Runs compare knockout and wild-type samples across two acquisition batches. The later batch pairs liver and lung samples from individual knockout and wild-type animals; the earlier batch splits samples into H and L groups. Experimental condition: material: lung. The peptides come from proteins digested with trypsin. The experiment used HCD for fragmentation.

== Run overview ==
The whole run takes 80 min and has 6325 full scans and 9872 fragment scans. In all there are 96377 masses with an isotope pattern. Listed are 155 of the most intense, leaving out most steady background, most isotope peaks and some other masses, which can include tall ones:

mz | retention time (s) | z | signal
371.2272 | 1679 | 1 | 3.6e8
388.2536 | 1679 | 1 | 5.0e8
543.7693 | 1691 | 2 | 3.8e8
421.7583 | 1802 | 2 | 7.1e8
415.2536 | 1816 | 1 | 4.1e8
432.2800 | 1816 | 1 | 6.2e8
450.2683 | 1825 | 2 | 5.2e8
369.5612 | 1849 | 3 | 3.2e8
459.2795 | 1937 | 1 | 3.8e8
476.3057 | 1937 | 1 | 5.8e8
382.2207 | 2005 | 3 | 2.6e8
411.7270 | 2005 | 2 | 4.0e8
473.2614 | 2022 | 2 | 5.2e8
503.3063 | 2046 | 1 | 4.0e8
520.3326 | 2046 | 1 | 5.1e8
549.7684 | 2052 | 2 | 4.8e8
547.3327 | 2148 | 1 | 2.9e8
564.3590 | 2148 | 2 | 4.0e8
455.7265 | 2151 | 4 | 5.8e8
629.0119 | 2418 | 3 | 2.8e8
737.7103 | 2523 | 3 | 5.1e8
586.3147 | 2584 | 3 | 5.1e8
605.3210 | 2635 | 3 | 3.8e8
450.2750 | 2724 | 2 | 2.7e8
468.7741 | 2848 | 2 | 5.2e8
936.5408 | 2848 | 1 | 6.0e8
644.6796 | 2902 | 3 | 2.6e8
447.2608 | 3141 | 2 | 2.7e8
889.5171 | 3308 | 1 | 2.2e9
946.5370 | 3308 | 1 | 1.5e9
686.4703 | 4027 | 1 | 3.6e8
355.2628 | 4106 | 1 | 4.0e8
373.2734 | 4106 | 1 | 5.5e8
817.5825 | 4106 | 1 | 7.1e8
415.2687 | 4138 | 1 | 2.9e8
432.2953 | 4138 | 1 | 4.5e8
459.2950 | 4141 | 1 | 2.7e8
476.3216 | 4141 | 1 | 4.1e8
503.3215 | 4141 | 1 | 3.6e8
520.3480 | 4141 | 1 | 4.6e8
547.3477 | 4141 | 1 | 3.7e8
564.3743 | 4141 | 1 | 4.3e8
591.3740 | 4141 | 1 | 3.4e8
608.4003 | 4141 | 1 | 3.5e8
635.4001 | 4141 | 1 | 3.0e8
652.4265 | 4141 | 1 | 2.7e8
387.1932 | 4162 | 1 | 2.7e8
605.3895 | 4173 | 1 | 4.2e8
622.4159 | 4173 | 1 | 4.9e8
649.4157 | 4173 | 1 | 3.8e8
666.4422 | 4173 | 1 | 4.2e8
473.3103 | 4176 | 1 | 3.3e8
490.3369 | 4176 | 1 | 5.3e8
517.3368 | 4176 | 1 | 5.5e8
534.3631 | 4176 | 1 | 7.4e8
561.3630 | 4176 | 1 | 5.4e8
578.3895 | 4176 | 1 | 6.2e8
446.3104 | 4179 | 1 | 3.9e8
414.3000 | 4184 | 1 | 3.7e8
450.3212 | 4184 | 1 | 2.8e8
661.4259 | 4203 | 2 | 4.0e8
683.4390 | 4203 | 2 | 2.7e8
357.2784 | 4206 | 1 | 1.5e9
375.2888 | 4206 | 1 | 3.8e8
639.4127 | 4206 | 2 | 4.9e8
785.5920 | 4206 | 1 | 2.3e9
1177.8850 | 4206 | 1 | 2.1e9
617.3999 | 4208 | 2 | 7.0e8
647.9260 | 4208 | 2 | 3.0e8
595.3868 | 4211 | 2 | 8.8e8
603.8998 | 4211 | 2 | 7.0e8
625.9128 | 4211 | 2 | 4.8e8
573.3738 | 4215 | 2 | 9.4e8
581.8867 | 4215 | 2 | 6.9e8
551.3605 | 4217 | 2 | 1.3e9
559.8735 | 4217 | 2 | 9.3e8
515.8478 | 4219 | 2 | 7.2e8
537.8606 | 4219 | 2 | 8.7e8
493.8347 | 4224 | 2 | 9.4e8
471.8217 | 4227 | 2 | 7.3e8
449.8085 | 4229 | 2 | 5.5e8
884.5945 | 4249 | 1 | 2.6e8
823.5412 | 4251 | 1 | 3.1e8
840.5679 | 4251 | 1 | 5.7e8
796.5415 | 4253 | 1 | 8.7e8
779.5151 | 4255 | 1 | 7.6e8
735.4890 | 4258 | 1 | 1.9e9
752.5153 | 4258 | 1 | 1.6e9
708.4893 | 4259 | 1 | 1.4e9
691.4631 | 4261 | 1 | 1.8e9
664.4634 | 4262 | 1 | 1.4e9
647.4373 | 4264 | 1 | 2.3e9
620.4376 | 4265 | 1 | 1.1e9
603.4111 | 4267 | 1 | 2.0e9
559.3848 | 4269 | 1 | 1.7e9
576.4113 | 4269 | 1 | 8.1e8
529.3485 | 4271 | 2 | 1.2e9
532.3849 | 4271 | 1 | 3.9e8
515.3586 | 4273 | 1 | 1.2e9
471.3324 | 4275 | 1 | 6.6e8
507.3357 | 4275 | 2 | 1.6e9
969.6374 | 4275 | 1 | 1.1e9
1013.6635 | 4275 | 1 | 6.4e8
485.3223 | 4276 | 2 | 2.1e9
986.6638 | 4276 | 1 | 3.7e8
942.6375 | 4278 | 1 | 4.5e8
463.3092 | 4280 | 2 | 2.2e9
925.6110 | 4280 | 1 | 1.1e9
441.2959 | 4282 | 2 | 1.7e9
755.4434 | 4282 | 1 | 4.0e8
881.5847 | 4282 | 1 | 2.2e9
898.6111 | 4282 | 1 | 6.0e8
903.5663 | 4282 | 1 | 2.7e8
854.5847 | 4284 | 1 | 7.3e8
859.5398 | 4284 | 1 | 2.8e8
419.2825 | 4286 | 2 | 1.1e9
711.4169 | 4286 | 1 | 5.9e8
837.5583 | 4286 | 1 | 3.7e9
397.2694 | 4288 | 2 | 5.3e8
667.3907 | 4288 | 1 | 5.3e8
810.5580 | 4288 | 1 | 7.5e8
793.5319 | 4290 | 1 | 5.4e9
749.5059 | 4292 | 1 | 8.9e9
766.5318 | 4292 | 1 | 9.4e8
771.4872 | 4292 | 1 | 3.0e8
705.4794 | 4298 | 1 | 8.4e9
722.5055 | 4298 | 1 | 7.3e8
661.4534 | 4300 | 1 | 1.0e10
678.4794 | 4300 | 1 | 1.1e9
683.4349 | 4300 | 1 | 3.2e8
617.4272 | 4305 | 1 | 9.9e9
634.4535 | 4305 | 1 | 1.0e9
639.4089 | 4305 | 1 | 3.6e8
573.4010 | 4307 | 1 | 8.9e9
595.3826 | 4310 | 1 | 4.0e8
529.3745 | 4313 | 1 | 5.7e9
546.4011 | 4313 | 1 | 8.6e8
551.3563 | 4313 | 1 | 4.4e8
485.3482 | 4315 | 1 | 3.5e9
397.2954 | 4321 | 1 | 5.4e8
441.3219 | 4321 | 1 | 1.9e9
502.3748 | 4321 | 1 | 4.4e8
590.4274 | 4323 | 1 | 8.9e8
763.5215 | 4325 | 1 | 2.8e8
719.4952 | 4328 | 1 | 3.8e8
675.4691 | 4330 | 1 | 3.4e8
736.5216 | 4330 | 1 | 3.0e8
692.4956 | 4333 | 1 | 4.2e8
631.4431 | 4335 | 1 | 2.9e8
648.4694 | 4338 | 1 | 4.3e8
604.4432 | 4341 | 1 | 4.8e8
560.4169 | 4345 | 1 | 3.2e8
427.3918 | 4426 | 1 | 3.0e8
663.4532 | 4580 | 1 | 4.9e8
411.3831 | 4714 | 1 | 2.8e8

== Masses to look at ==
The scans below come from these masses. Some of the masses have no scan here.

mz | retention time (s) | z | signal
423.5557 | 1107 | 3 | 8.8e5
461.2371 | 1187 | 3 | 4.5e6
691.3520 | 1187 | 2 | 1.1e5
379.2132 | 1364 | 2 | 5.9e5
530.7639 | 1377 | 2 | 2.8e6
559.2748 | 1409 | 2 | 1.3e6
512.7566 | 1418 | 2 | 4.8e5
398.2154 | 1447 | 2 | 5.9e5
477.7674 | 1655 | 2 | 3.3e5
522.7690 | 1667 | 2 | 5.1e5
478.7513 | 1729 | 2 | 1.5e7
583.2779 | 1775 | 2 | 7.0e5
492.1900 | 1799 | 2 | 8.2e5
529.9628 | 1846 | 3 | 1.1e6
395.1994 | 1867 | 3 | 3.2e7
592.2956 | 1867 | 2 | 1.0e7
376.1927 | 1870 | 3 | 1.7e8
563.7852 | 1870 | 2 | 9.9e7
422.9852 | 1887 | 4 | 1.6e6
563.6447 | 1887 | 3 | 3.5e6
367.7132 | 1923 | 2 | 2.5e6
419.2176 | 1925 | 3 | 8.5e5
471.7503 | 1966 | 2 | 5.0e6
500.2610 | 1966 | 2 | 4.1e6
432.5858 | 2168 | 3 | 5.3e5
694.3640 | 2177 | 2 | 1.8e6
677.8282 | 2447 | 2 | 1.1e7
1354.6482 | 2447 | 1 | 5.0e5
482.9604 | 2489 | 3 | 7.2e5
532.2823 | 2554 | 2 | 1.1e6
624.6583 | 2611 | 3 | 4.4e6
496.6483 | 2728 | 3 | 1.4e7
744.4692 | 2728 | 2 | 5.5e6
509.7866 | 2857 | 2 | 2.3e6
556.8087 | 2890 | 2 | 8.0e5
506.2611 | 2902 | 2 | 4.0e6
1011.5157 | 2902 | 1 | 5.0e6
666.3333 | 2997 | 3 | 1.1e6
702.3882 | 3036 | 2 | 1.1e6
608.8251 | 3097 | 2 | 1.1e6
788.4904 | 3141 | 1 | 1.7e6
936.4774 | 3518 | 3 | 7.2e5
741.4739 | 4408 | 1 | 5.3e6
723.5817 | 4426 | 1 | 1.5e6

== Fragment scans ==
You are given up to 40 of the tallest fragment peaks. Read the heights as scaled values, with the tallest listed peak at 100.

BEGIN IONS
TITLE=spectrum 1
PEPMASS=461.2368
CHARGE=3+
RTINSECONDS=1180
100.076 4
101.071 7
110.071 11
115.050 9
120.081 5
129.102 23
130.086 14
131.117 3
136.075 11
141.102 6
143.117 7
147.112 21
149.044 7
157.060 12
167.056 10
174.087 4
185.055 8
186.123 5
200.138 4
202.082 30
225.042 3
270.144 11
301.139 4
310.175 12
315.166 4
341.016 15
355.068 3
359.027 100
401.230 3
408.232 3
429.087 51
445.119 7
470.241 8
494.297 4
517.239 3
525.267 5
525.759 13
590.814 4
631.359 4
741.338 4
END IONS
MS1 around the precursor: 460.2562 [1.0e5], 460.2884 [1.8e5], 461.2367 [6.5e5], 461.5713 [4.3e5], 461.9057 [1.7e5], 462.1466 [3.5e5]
Labelled peaks: y(1) 147.11, y(2) 310.18, y(4) 494.30, y(5) 631.36, y(8)++ 470.24, y(10)++ 590.81, b(2) 202.08, b(3) 315.17, y(1)-H2O 129.10, y(1)-NH3 130.09, y(9)-NH3++ 525.76, b(2)-NH3 185.06, a(2) 174.09, Q immonium 101.07, H immonium 110.07, Y immonium 136.08
Putative peptide: SNIQGNHHALYK (99%)

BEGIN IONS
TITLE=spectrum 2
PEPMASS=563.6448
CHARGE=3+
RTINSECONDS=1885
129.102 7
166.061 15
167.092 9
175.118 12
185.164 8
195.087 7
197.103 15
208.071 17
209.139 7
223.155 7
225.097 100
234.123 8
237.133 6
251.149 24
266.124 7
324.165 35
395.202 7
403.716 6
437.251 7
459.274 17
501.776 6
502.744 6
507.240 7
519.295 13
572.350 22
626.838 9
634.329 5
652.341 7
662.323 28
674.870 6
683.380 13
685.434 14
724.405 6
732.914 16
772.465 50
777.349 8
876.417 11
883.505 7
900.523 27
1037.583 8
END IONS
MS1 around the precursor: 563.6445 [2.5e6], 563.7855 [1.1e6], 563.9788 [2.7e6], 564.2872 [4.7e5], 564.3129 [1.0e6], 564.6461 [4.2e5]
Labelled peaks: y(1) 175.12, y(5) 572.35, y(6) 685.43, y(7) 772.47, y(8) 900.52, y(9) 1037.58, y(9)++ 519.30, y(11)++ 626.84, y(12)++ 683.38, y(13)++ 732.91, b(2) 225.10, b(3) 324.17, b(4) 437.25, b(6) 652.34, b(7)++ 395.20, b(9)++ 502.74, y(8)-NH3 883.51, y(12)-NH3++ 674.87, y(13)-NH3++ 724.41, b(6)-H2O 634.33, a(2) 197.10, int HV-CO 209.14, int HV 237.13, int QH 266.12
Putative peptide: SHVISQHQSLLGNIR (99%)

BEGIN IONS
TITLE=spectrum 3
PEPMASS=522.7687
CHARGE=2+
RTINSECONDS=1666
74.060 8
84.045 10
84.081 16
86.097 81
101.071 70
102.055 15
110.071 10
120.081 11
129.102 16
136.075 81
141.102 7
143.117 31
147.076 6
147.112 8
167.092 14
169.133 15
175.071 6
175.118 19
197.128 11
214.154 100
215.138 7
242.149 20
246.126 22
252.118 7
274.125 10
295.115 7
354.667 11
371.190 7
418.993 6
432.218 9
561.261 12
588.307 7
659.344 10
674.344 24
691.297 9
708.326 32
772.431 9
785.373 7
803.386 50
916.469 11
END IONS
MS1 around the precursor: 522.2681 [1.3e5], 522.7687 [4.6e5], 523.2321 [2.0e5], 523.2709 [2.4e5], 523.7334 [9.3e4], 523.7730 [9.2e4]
Labelled peaks: y(1) 175.12, y(3) 432.22, y(4) 561.26, y(5) 674.34, y(6) 803.39, y(7) 916.47, b(2) 242.15, b(3) 371.19, y(6)-H2O 785.37, a(1) 101.07, a(2) 214.15, E-H2O immonium 84.05, L/I immonium 86.10, E immonium 102.06
Putative peptide: [Carbamidomethyl]-ALELEQER (80%)

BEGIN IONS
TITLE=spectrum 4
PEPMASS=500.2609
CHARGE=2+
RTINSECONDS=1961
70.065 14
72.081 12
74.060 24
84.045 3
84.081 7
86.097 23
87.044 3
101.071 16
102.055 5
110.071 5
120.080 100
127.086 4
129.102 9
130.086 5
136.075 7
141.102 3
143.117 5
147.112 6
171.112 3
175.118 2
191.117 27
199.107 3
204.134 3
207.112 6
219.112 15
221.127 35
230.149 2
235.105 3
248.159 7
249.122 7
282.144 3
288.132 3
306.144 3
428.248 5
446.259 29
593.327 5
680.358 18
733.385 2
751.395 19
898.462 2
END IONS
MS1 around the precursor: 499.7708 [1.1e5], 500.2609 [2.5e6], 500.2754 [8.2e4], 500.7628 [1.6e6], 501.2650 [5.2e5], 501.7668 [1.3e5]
Labelled peaks: no assignments
Putative peptide: unknown

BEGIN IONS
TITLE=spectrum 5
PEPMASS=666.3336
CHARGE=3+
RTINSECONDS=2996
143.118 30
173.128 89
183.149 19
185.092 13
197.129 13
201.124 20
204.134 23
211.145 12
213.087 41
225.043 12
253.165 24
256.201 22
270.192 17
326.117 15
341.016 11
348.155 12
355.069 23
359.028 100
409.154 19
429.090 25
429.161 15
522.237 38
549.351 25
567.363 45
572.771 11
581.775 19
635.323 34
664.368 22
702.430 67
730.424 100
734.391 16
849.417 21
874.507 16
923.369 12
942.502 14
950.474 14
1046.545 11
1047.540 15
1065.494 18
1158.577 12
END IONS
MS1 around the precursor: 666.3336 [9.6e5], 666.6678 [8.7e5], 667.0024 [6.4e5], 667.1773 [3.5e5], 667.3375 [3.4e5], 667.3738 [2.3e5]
Labelled peaks: y(2) 204.13, y(6) 664.37, y(8) 874.51, b(2) 201.12, a(2) 173.13
Putative peptide: SIYVHTFC[Carbamidomethyl]DPLFEAIGK (60%)

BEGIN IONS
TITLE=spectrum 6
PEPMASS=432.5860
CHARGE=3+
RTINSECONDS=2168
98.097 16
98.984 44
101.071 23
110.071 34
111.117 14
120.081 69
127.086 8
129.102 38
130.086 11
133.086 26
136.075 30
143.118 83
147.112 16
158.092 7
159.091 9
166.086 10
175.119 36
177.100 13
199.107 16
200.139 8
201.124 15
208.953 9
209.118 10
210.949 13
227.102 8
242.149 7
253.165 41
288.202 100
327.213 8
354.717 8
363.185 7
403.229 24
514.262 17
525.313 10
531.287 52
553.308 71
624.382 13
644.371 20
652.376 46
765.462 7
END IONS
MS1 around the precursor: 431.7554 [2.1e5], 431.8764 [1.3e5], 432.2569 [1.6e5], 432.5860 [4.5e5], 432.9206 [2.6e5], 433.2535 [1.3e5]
Labelled peaks: y(1) 175.12, y(2) 288.20, y(4) 531.29, y(5) 644.37, b(5) 553.31, b(6) 652.38, b(7) 765.46, y(1)-NH3 158.09, y(3)-H2O 327.21, y(4)-NH3 514.26, a(5) 525.31, a(6) 624.38
Putative peptide: ELPRGVLE[Carbamidomethyl]GLR (75%)

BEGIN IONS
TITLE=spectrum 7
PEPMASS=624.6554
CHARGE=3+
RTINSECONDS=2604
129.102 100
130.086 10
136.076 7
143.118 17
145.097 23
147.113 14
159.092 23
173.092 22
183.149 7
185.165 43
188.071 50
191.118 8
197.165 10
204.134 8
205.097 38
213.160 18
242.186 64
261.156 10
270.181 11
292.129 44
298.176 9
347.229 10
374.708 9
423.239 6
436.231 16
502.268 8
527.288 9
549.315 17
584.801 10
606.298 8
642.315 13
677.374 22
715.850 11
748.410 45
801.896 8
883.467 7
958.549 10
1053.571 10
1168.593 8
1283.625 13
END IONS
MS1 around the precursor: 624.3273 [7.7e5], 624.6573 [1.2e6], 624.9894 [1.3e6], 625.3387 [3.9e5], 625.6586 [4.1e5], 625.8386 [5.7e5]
Labelled peaks: no assignments
Putative peptide: unassigned

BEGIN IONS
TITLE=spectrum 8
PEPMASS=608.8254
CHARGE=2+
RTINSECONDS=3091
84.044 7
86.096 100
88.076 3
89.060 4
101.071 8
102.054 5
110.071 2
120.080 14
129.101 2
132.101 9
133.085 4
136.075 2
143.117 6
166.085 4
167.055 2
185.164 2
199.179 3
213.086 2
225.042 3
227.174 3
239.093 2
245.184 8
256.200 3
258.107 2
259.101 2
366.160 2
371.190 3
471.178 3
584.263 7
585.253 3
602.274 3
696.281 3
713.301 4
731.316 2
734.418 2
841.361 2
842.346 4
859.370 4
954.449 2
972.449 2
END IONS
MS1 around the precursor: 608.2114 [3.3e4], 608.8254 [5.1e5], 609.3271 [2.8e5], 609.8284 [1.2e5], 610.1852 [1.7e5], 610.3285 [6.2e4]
Labelled peaks: y(1) 132.10, y(2) 245.18, b(6) 602.27, b(7) 731.32, b(8) 859.37, b(9) 972.45, y(2)-H2O 227.17, b(2)-H2O 213.09, b(5)-H2O 471.18, b(6)-H2O 584.26, b(6)-NH3 585.25, b(7)-H2O 713.30, b(8)-H2O 841.36, b(8)-NH3 842.35, b(9)-H2O 954.45, a(1) 102.05, int EQ 258.11, int SGN 259.10, int LEQ 371.19, E-H2O immonium 84.04, L/I immonium 86.10, Q immonium 101.07
Putative peptide: ETSGNLEQLLL (99%)

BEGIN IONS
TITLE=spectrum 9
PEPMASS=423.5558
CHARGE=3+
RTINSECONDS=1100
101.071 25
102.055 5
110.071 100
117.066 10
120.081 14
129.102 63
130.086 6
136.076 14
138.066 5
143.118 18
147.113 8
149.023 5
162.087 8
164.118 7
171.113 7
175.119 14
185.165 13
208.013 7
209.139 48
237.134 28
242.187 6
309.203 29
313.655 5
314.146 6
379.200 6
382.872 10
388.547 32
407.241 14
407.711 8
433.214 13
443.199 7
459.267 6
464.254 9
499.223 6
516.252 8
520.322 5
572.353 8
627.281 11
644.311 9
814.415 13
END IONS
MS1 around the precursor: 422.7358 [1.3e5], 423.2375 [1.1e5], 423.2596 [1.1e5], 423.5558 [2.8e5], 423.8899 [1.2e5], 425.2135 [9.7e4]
Labelled peaks: y(1) 175.12, y(4) 433.21, b(2) 237.13, b(4) 407.24, b(5) 520.32, a(2) 209.14, Q immonium 101.07, H immonium 110.07
Putative peptide: HVIGLQM[Carbamidomethyl]GSNR (30%)

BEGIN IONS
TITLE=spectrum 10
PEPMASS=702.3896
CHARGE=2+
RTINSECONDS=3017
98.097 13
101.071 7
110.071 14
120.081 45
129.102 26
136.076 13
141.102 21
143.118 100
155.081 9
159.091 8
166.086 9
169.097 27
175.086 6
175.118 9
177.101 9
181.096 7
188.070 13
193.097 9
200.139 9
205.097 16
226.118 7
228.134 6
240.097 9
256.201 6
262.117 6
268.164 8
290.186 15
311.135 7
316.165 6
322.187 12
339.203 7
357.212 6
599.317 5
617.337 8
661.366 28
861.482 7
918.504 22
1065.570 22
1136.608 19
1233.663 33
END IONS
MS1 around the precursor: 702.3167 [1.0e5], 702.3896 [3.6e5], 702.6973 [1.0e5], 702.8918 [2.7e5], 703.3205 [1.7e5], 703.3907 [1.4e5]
Labelled peaks: y(1) 175.12, y(2) 322.19, y(5) 661.37, y(7) 861.48, y(8) 918.50, y(9) 1065.57, y(10) 1136.61, y(11) 1233.66, y(11)++ 617.34, b(2) 268.16, b(3) 339.20, a(1) 143.12, int PA-CO 141.10, int PA 169.10, int FG-CO 177.10, int FG 205.10, int PAF 316.17, F immonium 120.08
Putative peptide: [Carbamidomethyl]-IPAFGSIPIEFR (85%)

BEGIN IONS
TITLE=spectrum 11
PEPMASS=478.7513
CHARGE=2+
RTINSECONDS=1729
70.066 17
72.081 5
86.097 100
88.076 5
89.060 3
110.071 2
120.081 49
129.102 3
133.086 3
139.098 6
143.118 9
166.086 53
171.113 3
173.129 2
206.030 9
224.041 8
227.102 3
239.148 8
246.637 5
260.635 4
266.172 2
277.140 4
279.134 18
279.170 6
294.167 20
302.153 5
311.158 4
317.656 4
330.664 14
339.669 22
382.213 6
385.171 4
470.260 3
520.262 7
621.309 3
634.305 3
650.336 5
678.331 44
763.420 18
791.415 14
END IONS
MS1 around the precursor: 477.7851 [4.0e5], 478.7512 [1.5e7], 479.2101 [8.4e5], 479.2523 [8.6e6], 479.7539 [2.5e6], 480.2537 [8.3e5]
Labelled peaks: y(1) 166.09, y(2) 279.17, b(2) 294.17, b(4) 520.26, b(4)++ 260.64, b(5) 621.31, b(5)++ 311.16, b(6) 678.33, b(6)++ 339.67, b(7) 791.42, b(2)-NH3 277.14, b(5)-H2O++ 302.15, b(6)-H2O++ 330.66, a(2) 266.17, a(6) 650.34, a(7) 763.42, int GL-CO 143.12, int GL 171.11, int PE 227.10, int PETG 385.17, P immonium 70.07, L/I immonium 86.10, H immonium 110.07, F immonium 120.08
Putative peptide: RHPETGLF (95%)

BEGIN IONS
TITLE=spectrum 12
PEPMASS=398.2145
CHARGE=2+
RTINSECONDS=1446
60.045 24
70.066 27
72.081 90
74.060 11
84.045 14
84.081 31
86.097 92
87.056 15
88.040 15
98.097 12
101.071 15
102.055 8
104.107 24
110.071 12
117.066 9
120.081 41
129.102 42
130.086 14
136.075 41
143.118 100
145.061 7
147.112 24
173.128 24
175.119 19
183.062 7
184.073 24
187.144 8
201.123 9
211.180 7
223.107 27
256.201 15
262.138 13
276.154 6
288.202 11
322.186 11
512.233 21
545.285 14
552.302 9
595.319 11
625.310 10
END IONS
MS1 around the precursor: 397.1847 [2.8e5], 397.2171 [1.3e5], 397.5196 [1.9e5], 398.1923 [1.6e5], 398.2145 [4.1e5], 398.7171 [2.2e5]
Labelled peaks: y(1) 147.11, y(2) 276.15, y(4) 552.30, b(2) 145.06, y(1)-H2O 129.10, y(1)-NH3 130.09, a(1) 60.05, a(2) 117.07, V immonium 72.08, E-H2O immonium 84.05, K-NH3 immonium 84.08, L/I immonium 86.10, E immonium 102.06, Y immonium 136.08
Putative peptide: SGVYLEK (70%)

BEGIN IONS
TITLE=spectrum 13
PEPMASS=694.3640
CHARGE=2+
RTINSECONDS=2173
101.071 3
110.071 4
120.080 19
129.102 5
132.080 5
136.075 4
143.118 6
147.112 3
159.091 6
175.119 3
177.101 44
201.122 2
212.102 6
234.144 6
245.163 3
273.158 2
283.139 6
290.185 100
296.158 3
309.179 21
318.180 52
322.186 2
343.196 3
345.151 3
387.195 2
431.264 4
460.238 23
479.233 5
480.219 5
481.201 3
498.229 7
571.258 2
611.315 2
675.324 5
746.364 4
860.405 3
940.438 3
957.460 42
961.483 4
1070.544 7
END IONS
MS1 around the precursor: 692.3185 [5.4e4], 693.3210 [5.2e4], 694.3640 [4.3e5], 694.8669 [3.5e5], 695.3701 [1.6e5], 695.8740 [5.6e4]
Labelled peaks: y(1) 147.11, y(2) 234.14, y(4) 460.24, y(6) 675.32, y(7) 746.36, y(8) 860.41, y(9) 957.46, y(9)++ 479.23, y(10) 1070.54, b(2) 318.18, b(3) 431.26, y(1)-H2O 129.10, y(9)-NH3 940.44, a(1) 177.10, a(2) 290.19, int PN 212.10, int PNA 283.14, int PNASQ 498.23, Q immonium 101.07, F immonium 120.08
Putative peptide: [Carbamidomethyl]-FLIPNASQPESK (70%)

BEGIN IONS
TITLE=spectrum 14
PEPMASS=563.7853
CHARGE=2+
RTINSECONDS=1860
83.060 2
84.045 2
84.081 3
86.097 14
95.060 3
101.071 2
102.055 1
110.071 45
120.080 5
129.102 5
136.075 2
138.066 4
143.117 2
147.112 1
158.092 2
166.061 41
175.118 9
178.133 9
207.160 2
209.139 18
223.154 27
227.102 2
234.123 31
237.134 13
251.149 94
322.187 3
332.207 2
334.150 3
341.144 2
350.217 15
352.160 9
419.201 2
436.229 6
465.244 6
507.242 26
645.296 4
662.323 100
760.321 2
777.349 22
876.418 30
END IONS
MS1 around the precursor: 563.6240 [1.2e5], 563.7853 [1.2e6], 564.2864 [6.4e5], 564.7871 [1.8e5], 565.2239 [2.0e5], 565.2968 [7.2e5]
Labelled peaks: y(1) 175.12, y(2) 322.19, y(3) 436.23, y(5) 662.32, y(6) 777.35, y(7) 876.42, y(8)++ 507.24, b(2) 251.15, b(3) 350.22, b(4) 465.24, y(1)-NH3 158.09, y(3)-NH3 419.20, y(5)-NH3 645.30, y(6)-NH3 760.32, b(3)-H2O 332.21, a(2) 223.15, int HV-CO 209.14, int PE 227.10, int HV 237.13, int PEN 341.14, int HVD 352.16, E-H2O immonium 84.05, L/I immonium 86.10, E immonium 102.06, H immonium 110.07, F immonium 120.08
Putative peptide: LHVDPENFR (99%)

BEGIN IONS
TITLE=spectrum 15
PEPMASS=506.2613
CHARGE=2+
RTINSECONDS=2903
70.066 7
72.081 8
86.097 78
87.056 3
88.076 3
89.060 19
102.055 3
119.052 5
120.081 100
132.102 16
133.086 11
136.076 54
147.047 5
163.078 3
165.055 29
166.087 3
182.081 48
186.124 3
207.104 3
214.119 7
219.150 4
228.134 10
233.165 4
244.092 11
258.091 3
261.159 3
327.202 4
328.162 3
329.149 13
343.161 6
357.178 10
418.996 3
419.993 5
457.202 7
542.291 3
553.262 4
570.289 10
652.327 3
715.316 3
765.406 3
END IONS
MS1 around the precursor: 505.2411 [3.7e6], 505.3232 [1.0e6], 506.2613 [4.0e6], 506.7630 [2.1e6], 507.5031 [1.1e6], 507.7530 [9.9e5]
Labelled peaks: y(1) 182.08, y(2) 329.15, b(2) 228.13, b(3) 327.20, b(5) 570.29, b(5)-NH3 553.26, a(5) 542.29, int NV-CO 186.12, int NV 214.12, int IF-CO 233.17, int NE 244.09, int IF 261.16, int NVN 328.16, int VNE 343.16, int NEI 357.18, int NVNE 457.20, V immonium 72.08, L/I immonium 86.10, N immonium 87.06, E immonium 102.06, F immonium 120.08, Y immonium 136.08
Putative peptide: INVNEIFY (98%)

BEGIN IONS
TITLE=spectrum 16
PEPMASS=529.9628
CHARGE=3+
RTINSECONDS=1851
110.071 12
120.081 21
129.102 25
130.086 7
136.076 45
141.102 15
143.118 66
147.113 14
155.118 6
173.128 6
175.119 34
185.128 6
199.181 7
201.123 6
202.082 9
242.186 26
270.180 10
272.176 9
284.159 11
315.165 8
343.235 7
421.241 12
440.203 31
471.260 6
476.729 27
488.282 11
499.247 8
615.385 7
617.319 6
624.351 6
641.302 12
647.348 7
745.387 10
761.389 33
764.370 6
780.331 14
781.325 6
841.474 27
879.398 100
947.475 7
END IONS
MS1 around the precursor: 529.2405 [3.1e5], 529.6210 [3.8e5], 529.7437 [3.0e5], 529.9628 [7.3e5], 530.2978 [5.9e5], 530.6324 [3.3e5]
Labelled peaks: y(1) 147.11, y(3) 343.24, y(6) 615.39, y(8) 841.47, y(8)++ 421.24, b(2) 270.18, b(4) 471.26, y(1)-H2O 129.10, y(1)-NH3 130.09, a(1) 143.12, a(2) 242.19, int NSL 315.17, int PEGSK 499.25, Y immonium 136.08
Putative peptide: [Carbamidomethyl]-LVNSLYPEGSKPVK (35%)

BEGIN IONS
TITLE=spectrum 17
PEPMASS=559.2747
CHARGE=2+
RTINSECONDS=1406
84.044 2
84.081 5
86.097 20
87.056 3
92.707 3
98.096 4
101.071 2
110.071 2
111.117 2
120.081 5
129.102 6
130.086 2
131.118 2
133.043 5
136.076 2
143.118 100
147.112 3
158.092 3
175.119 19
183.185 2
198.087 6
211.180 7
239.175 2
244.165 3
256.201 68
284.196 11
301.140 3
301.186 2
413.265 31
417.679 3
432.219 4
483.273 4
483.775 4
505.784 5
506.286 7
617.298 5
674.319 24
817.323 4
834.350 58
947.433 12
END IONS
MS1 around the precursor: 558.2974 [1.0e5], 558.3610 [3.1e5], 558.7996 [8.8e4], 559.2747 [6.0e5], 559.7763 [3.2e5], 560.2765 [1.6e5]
Labelled peaks: y(1) 175.12, y(4) 432.22, y(7) 617.30, y(8) 674.32, y(9) 834.35, y(9)++ 417.68, y(10) 947.43, b(2) 284.20, y(1)-NH3 158.09, y(9)-NH3 817.32, a(1) 143.12, a(2) 256.20, L/I immonium 86.10, C(cam) immonium 133.04
Putative peptide: [Carbamidomethyl]-LLC[Carbamidomethyl]GGGAAADR (85%)

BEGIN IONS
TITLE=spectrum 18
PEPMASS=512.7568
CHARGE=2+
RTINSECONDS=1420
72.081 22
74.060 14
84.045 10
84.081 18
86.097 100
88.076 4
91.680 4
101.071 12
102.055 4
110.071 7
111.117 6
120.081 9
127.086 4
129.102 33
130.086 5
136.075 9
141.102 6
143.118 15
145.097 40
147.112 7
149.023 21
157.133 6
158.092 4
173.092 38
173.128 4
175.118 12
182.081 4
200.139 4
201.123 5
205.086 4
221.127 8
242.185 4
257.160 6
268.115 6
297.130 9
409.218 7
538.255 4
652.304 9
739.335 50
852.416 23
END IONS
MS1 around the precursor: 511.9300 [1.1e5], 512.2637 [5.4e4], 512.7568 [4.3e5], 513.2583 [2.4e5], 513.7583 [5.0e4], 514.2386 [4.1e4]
Labelled peaks: y(1) 175.12, y(3) 409.22, y(4) 538.26, y(5) 652.30, y(6) 739.34, y(7) 852.42, b(2) 173.09, y(1)-NH3 158.09, a(1) 74.06, a(2) 145.10, int IS-CO 173.13, int IS 201.12, E-H2O immonium 84.05, L/I immonium 86.10, E immonium 102.06, Y immonium 136.08
Putative peptide: TAISNEAYR (99%)

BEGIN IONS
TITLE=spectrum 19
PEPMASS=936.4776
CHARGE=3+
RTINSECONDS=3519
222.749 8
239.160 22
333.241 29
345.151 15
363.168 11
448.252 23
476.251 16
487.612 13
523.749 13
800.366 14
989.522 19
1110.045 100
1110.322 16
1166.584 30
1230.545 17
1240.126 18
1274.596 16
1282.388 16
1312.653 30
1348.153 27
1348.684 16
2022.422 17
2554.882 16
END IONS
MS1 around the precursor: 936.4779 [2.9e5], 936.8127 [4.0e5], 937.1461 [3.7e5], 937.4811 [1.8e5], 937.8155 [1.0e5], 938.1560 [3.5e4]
Labelled peaks: y(9) 989.52, y(19)++ 1110.05, y(20)++ 1166.58, y(21)++ 1240.13, b(5) 476.25, a(5) 448.25, int AGSF 363.17
Putative peptide: IAGSFLPFLDEDRLEDLGVSSLEER (20%); alternatively LLTM[Oxidation]VSAQ[Deamidated]HAFPGTLLPDDQSQKHR (10%); alternatively LLTM[Oxidation]VSAQHAFPGTLLPDDQSQ[Deamidated]KHR (10%); alternatively LLTM[Oxidation]VSAQHAFPGTLLPDDQSQKHR picked at isotope +1 (10%)

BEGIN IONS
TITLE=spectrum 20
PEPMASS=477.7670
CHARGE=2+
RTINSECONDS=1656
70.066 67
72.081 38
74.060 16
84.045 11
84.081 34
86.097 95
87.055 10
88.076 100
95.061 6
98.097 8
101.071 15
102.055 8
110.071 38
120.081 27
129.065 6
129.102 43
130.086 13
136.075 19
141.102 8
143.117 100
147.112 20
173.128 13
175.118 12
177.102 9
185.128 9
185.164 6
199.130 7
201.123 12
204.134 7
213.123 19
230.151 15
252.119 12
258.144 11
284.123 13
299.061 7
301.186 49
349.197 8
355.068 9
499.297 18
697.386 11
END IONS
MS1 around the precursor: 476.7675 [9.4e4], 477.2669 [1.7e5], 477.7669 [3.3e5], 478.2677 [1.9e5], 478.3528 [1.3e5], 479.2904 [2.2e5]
Labelled peaks: y(1) 147.11, y(2) 204.13, y(3) 301.19, y(7) 697.39, y(7)++ 349.20, b(2) 258.14, y(1)-H2O 129.10, y(1)-NH3 130.09, a(1) 143.12, a(2) 230.15, int AI 185.13, int PDA 284.12, P immonium 70.07, K-NH3 immonium 84.08, L/I immonium 86.10
Putative peptide: [Carbamidomethyl]-LSPDAIPGK (60%)

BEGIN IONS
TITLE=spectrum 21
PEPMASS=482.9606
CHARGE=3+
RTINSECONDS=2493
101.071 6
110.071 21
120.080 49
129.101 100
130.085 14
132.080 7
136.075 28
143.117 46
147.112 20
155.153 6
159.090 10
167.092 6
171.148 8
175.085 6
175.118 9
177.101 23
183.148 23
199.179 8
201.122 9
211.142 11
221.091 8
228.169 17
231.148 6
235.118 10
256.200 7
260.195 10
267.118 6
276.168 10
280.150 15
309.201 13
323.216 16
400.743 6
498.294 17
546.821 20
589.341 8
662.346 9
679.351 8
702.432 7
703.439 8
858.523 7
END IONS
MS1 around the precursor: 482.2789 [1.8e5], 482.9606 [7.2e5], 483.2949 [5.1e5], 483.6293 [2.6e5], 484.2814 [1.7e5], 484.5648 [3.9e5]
Labelled peaks: y(1) 147.11, y(2) 260.20, y(8) 858.52, y(9)++ 498.29, y(10)++ 546.82, b(5) 589.34, y(1)-NH3 130.09, a(1) 129.10, a(2) 228.17, H immonium 110.07
Putative peptide: [Carbamidomethyl]-VVVPHDVGLTILK (40%)

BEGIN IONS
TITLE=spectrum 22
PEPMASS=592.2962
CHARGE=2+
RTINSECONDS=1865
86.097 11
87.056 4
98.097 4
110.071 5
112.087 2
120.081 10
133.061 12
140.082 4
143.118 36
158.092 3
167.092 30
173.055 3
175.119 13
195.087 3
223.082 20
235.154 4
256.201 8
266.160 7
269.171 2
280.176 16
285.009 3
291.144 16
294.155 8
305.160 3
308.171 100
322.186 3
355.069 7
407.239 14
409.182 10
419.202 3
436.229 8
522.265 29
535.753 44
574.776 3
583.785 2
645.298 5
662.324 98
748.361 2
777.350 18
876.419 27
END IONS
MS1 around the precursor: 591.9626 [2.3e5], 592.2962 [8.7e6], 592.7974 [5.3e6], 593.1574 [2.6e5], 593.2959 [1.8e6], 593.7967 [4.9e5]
Against scan 14, the neutral mass is about 57.02 Da heavier. Shared peaks include that scan's y(1), y(2), y(3), y(5), y(6) and y(7). Shifted by that mass, divided by the ion's charge: that scan's b(2) to 308.17, b(3) to 407.24, b(4) to 522.27, y(8)++ to 535.75.
Labelled peaks: y(1) 175.12, y(2) 322.19, y(3) 436.23, y(5) 662.32, y(6) 777.35, y(7) 876.42, y(8)++ 535.75, b(2) 308.17, b(3) 407.24, b(4) 522.27, b(6) 748.36, y(1)-NH3 158.09, y(2)-NH3 305.16, y(3)-NH3 419.20, y(5)-NH3 645.30, a(2) 280.18, prec-NH3++ 583.79, int H[Carbamidomethyl]V-CO 266.16, int H[Carbamidomethyl]V 294.16, int H[Carbamidomethyl]VD 409.18, L/I immonium 86.10, N immonium 87.06, H immonium 110.07, R-NH3 immonium 112.09, F immonium 120.08
Putative peptide: LH[Carbamidomethyl]VDPENFR (85%)

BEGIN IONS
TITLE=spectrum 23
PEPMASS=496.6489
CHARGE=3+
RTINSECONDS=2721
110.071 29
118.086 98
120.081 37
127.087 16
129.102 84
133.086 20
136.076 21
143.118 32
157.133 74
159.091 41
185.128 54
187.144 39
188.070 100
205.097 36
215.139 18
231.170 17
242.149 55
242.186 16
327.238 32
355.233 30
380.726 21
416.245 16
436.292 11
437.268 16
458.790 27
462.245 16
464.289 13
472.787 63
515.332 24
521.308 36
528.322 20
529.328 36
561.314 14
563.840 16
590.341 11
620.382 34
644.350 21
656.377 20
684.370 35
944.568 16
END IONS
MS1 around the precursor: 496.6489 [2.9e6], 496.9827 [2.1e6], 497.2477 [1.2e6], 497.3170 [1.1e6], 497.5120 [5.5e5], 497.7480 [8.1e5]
Labelled peaks: y(1) 118.09, y(2) 231.17, b(2) 185.13, b(3) 242.15, b(4) 355.23, b(10) 944.57, b(10)++ 472.79, b(11)++ 529.33, b(13)-H2O++ 620.38, a(2) 157.13, a(4) 327.24, int PGGHL 462.25, int PGGHLV 561.31, H immonium 110.07
Putative peptide: LAGLLKPGGHLVTLV (99%)

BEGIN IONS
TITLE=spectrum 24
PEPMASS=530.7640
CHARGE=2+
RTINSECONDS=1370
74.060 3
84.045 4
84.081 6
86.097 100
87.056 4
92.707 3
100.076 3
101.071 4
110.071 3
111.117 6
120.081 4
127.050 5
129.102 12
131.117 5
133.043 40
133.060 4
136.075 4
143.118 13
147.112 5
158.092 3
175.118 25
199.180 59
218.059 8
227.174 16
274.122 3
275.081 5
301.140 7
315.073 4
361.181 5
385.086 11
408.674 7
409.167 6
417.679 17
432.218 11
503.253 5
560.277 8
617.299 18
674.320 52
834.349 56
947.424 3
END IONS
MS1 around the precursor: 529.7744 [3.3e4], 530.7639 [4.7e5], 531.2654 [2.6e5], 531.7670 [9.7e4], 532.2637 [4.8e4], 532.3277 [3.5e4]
Compared with scan 17, this peptide measures about 57.02 Da lighter. The peaks in common include scan 17's y(1), y(4), y(7), y(8), y(9) and y(9)++. Shifted by that mass: scan 17's b(2) to 227.17.
Labelled peaks: y(1) 175.12, y(3) 361.18, y(4) 432.22, y(5) 503.25, y(6) 560.28, y(7) 617.30, y(8) 674.32, y(9) 834.35, y(9)++ 417.68, b(2) 227.17, y(1)-NH3 158.09, y(9)-H2O++ 408.67, y(9)-NH3++ 409.17, a(2) 199.18, int C[Carbamidomethyl]G 218.06, int LC[Carbamidomethyl] 274.12, int C[Carbamidomethyl]GG 275.08, L/I immonium 86.10, C(cam) immonium 133.04
Putative peptide: LLC[Carbamidomethyl]GGGAAADR (99%)

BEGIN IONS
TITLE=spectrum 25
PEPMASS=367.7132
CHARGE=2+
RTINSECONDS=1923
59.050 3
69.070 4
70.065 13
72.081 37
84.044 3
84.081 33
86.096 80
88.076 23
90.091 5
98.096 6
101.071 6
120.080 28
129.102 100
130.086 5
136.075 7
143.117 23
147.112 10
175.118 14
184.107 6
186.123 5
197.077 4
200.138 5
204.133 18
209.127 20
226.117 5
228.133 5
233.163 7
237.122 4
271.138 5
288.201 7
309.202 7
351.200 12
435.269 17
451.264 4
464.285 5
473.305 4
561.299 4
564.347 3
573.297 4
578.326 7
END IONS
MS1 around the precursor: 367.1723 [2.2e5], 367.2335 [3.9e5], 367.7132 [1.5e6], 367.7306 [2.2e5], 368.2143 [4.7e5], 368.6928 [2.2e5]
Labelled peaks: no assignments
Putative peptide: not identified

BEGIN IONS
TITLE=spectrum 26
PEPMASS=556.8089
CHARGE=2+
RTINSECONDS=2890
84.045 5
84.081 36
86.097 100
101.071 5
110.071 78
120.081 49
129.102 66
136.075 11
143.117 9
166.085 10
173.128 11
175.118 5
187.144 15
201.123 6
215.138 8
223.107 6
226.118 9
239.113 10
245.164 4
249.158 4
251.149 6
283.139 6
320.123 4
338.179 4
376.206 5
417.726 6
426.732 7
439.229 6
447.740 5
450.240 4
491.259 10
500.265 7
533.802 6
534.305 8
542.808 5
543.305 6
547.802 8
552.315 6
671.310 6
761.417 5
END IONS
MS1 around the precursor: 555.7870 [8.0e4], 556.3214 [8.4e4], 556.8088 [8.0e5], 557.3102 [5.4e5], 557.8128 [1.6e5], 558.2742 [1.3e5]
Labelled peaks: y(7) 761.42, b(2) 215.14, b(4) 439.23, b(5) 552.32, y(1)-H2O 129.10, b(5)-H2O 534.31, a(2) 187.14, prec-H2O++ 547.80, int SL-CO 173.13, int SL 201.12, int IH 251.15, K-NH3 immonium 84.08, L/I immonium 86.10, H immonium 110.07
Putative peptide: TIHSLIPM[Oxidation]GK (55%)

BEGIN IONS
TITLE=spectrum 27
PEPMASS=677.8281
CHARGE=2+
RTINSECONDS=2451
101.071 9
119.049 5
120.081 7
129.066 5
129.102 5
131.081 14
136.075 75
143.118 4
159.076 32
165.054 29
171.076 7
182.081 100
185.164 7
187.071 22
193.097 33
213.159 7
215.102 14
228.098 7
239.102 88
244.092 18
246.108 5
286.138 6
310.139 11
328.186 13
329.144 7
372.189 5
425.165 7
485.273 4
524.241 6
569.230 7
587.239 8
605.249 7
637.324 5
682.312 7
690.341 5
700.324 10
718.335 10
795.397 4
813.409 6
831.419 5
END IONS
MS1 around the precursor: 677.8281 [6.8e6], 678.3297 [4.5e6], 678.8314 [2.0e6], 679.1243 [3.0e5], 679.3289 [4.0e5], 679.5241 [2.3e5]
Labelled peaks: y(1) 182.08, y(2) 239.10, y(3) 310.14, y(4) 425.17, y(6) 637.32, b(2) 159.08, b(3) 246.11, b(8) 605.25, b(9) 718.34, b(10) 831.42, b(3)-H2O 228.10, b(4)-H2O 329.14, b(8)-H2O 587.24, b(9)-H2O 700.32, b(10)-H2O 813.41, a(2) 131.08, a(9) 690.34, int AG-CO 101.07, int AG 129.07, int LV-CO 185.16, int DA 187.07, int LV 213.16, int VD 215.10, int DAG 244.09, int VDA 286.14, int LVD 328.19, Y immonium 136.08
Putative peptide: SASTSGGGILVDAGY (99%)

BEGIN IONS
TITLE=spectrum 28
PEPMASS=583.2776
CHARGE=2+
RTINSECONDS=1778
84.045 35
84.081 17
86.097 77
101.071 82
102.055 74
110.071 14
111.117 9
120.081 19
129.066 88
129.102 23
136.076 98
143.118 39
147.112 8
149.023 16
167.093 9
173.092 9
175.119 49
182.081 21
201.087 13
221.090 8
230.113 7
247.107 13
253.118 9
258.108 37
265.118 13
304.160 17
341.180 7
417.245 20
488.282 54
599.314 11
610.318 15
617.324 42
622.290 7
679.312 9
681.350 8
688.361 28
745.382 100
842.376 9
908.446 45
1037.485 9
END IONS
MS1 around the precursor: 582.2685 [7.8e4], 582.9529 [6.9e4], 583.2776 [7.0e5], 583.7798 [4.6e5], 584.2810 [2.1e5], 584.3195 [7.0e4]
Labelled peaks: y(1) 175.12, y(2) 304.16, y(3) 417.25, y(4) 488.28, y(5) 617.32, y(6) 688.36, y(7) 745.38, y(8) 908.45, y(9) 1037.49, b(2) 129.07, b(3) 258.11, y(5)-H2O 599.31, a(2) 101.07, a(3) 230.11, int AE-CO 173.09, int AE 201.09, int YG 221.09, E-H2O immonium 84.05, L/I immonium 86.10, E immonium 102.06, Y immonium 136.08
Putative peptide: GAEYGAEALER (99%)

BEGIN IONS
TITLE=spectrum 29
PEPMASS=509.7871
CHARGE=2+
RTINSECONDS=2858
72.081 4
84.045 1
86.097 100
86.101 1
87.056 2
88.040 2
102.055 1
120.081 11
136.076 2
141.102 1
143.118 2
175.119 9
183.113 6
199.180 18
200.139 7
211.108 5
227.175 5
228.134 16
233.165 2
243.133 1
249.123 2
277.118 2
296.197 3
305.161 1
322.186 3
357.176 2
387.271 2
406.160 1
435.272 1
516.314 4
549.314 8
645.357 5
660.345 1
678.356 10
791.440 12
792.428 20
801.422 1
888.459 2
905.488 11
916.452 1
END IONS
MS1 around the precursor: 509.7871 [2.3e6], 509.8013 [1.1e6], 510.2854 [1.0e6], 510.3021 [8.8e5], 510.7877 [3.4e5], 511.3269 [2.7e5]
Labelled peaks: y(1) 175.12, y(2) 322.19, y(3) 435.27, y(4) 549.31, y(5) 678.36, y(6) 791.44, y(7) 905.49, b(2) 228.13, y(2)-NH3 305.16, y(5)-H2O 660.35, y(7)-NH3 888.46, b(2)-NH3 211.11, a(2) 200.14, int IE 243.13, int NIE 357.18, E-H2O immonium 84.05, L/I immonium 86.10, N immonium 87.06, E immonium 102.06, F immonium 120.08
Putative peptide: INIENLFR (99%)

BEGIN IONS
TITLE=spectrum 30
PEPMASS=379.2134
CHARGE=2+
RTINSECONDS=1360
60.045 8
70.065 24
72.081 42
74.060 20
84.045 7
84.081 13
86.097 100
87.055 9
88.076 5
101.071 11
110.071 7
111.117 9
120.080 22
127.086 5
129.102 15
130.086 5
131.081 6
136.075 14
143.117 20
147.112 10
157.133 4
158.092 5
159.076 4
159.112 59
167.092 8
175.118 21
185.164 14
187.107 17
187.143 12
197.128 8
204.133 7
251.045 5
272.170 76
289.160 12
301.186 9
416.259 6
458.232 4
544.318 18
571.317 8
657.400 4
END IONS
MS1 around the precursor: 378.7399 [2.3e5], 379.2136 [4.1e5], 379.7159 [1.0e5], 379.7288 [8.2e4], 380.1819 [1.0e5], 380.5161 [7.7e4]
Labelled peaks: y(1) 175.12, y(2) 272.17, y(4) 458.23, y(5) 571.32, b(2) 187.11, y(1)-NH3 158.09, a(1) 60.05, a(2) 159.11, P immonium 70.07, V immonium 72.08, L/I immonium 86.10
Putative peptide: SVIADPR (90%)

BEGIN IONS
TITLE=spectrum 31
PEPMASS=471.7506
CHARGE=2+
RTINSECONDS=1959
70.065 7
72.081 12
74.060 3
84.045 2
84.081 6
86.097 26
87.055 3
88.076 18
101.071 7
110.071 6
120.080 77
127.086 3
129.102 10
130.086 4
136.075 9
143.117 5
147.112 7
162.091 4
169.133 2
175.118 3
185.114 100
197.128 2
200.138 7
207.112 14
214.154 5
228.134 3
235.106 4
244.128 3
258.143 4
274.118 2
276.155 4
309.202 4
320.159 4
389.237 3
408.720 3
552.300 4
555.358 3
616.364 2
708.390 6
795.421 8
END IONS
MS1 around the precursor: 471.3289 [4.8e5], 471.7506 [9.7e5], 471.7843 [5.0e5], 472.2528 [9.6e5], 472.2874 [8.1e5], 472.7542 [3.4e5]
Labelled peaks: y(1) 147.11, y(2) 276.16, y(3) 389.24, y(4) 552.30, y(6) 708.39, y(7) 795.42, b(2) 235.11, y(1)-H2O 129.10, y(1)-NH3 130.09, y(2)-H2O 258.14, b(3)-H2O 274.12, a(2) 207.11, int SGV 244.13, int GVY 320.16, V immonium 72.08, E-H2O immonium 84.05, K-NH3 immonium 84.08, L/I immonium 86.10, F immonium 120.08, Y immonium 136.08
Putative peptide: FSGVYLEK (99%)

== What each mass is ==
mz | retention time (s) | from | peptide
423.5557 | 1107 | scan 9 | HVIGLQM[Carbamidomethyl]GSNR (only a guess)
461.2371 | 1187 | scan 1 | SNIQGNHHALYK
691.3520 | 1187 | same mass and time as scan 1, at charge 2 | SNIQGNHHALYK
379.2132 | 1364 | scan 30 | SVIADPR
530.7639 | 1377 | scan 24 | LLC[Carbamidomethyl]GGGAAADR
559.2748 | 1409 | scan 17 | [Carbamidomethyl]-LLC[Carbamidomethyl]GGGAAADR
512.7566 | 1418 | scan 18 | TAISNEAYR
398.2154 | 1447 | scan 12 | SGVYLEK (uncertain)
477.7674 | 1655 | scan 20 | [Carbamidomethyl]-LSPDAIPGK (uncertain)
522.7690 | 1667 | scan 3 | [Carbamidomethyl]-ALELEQER (uncertain)
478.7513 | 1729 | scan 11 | RHPETGLF
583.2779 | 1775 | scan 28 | GAEYGAEALER
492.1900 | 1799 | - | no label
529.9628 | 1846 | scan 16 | [Carbamidomethyl]-LVNSLYPEGSKPVK (only a guess)
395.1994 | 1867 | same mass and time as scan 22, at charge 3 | LH[Carbamidomethyl]VDPENFR
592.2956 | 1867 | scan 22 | LH[Carbamidomethyl]VDPENFR
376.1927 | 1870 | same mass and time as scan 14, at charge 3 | LHVDPENFR
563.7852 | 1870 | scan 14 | LHVDPENFR
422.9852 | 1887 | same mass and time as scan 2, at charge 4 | SHVISQHQSLLGNIR
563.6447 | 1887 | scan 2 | SHVISQHQSLLGNIR
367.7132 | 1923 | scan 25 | no label
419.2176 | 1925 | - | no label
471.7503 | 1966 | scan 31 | FSGVYLEK
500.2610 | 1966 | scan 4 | no label
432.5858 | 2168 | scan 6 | ELPRGVLE[Carbamidomethyl]GLR (uncertain)
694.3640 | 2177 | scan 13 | [Carbamidomethyl]-FLIPNASQPESK (uncertain)
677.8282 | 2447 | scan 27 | SASTSGGGILVDAGY
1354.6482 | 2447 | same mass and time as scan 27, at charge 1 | SASTSGGGILVDAGY
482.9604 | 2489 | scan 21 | [Carbamidomethyl]-VVVPHDVGLTILK (only a guess)
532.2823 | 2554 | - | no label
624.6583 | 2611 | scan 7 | no label
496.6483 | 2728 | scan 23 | LAGLLKPGGHLVTLV
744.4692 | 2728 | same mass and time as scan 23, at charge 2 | LAGLLKPGGHLVTLV
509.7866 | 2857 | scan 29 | INIENLFR
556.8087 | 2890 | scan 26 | TIHSLIPM[Oxidation]GK (uncertain)
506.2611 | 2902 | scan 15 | INVNEIFY
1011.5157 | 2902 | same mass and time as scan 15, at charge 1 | INVNEIFY
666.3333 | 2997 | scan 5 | SIYVHTFC[Carbamidomethyl]DPLFEAIGK (uncertain)
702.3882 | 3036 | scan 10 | [Carbamidomethyl]-IPAFGSIPIEFR
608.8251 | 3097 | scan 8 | ETSGNLEQLLL
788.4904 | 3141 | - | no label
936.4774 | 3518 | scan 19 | IAGSFLPFLDEDRLEDLGVSSLEER (only a guess)
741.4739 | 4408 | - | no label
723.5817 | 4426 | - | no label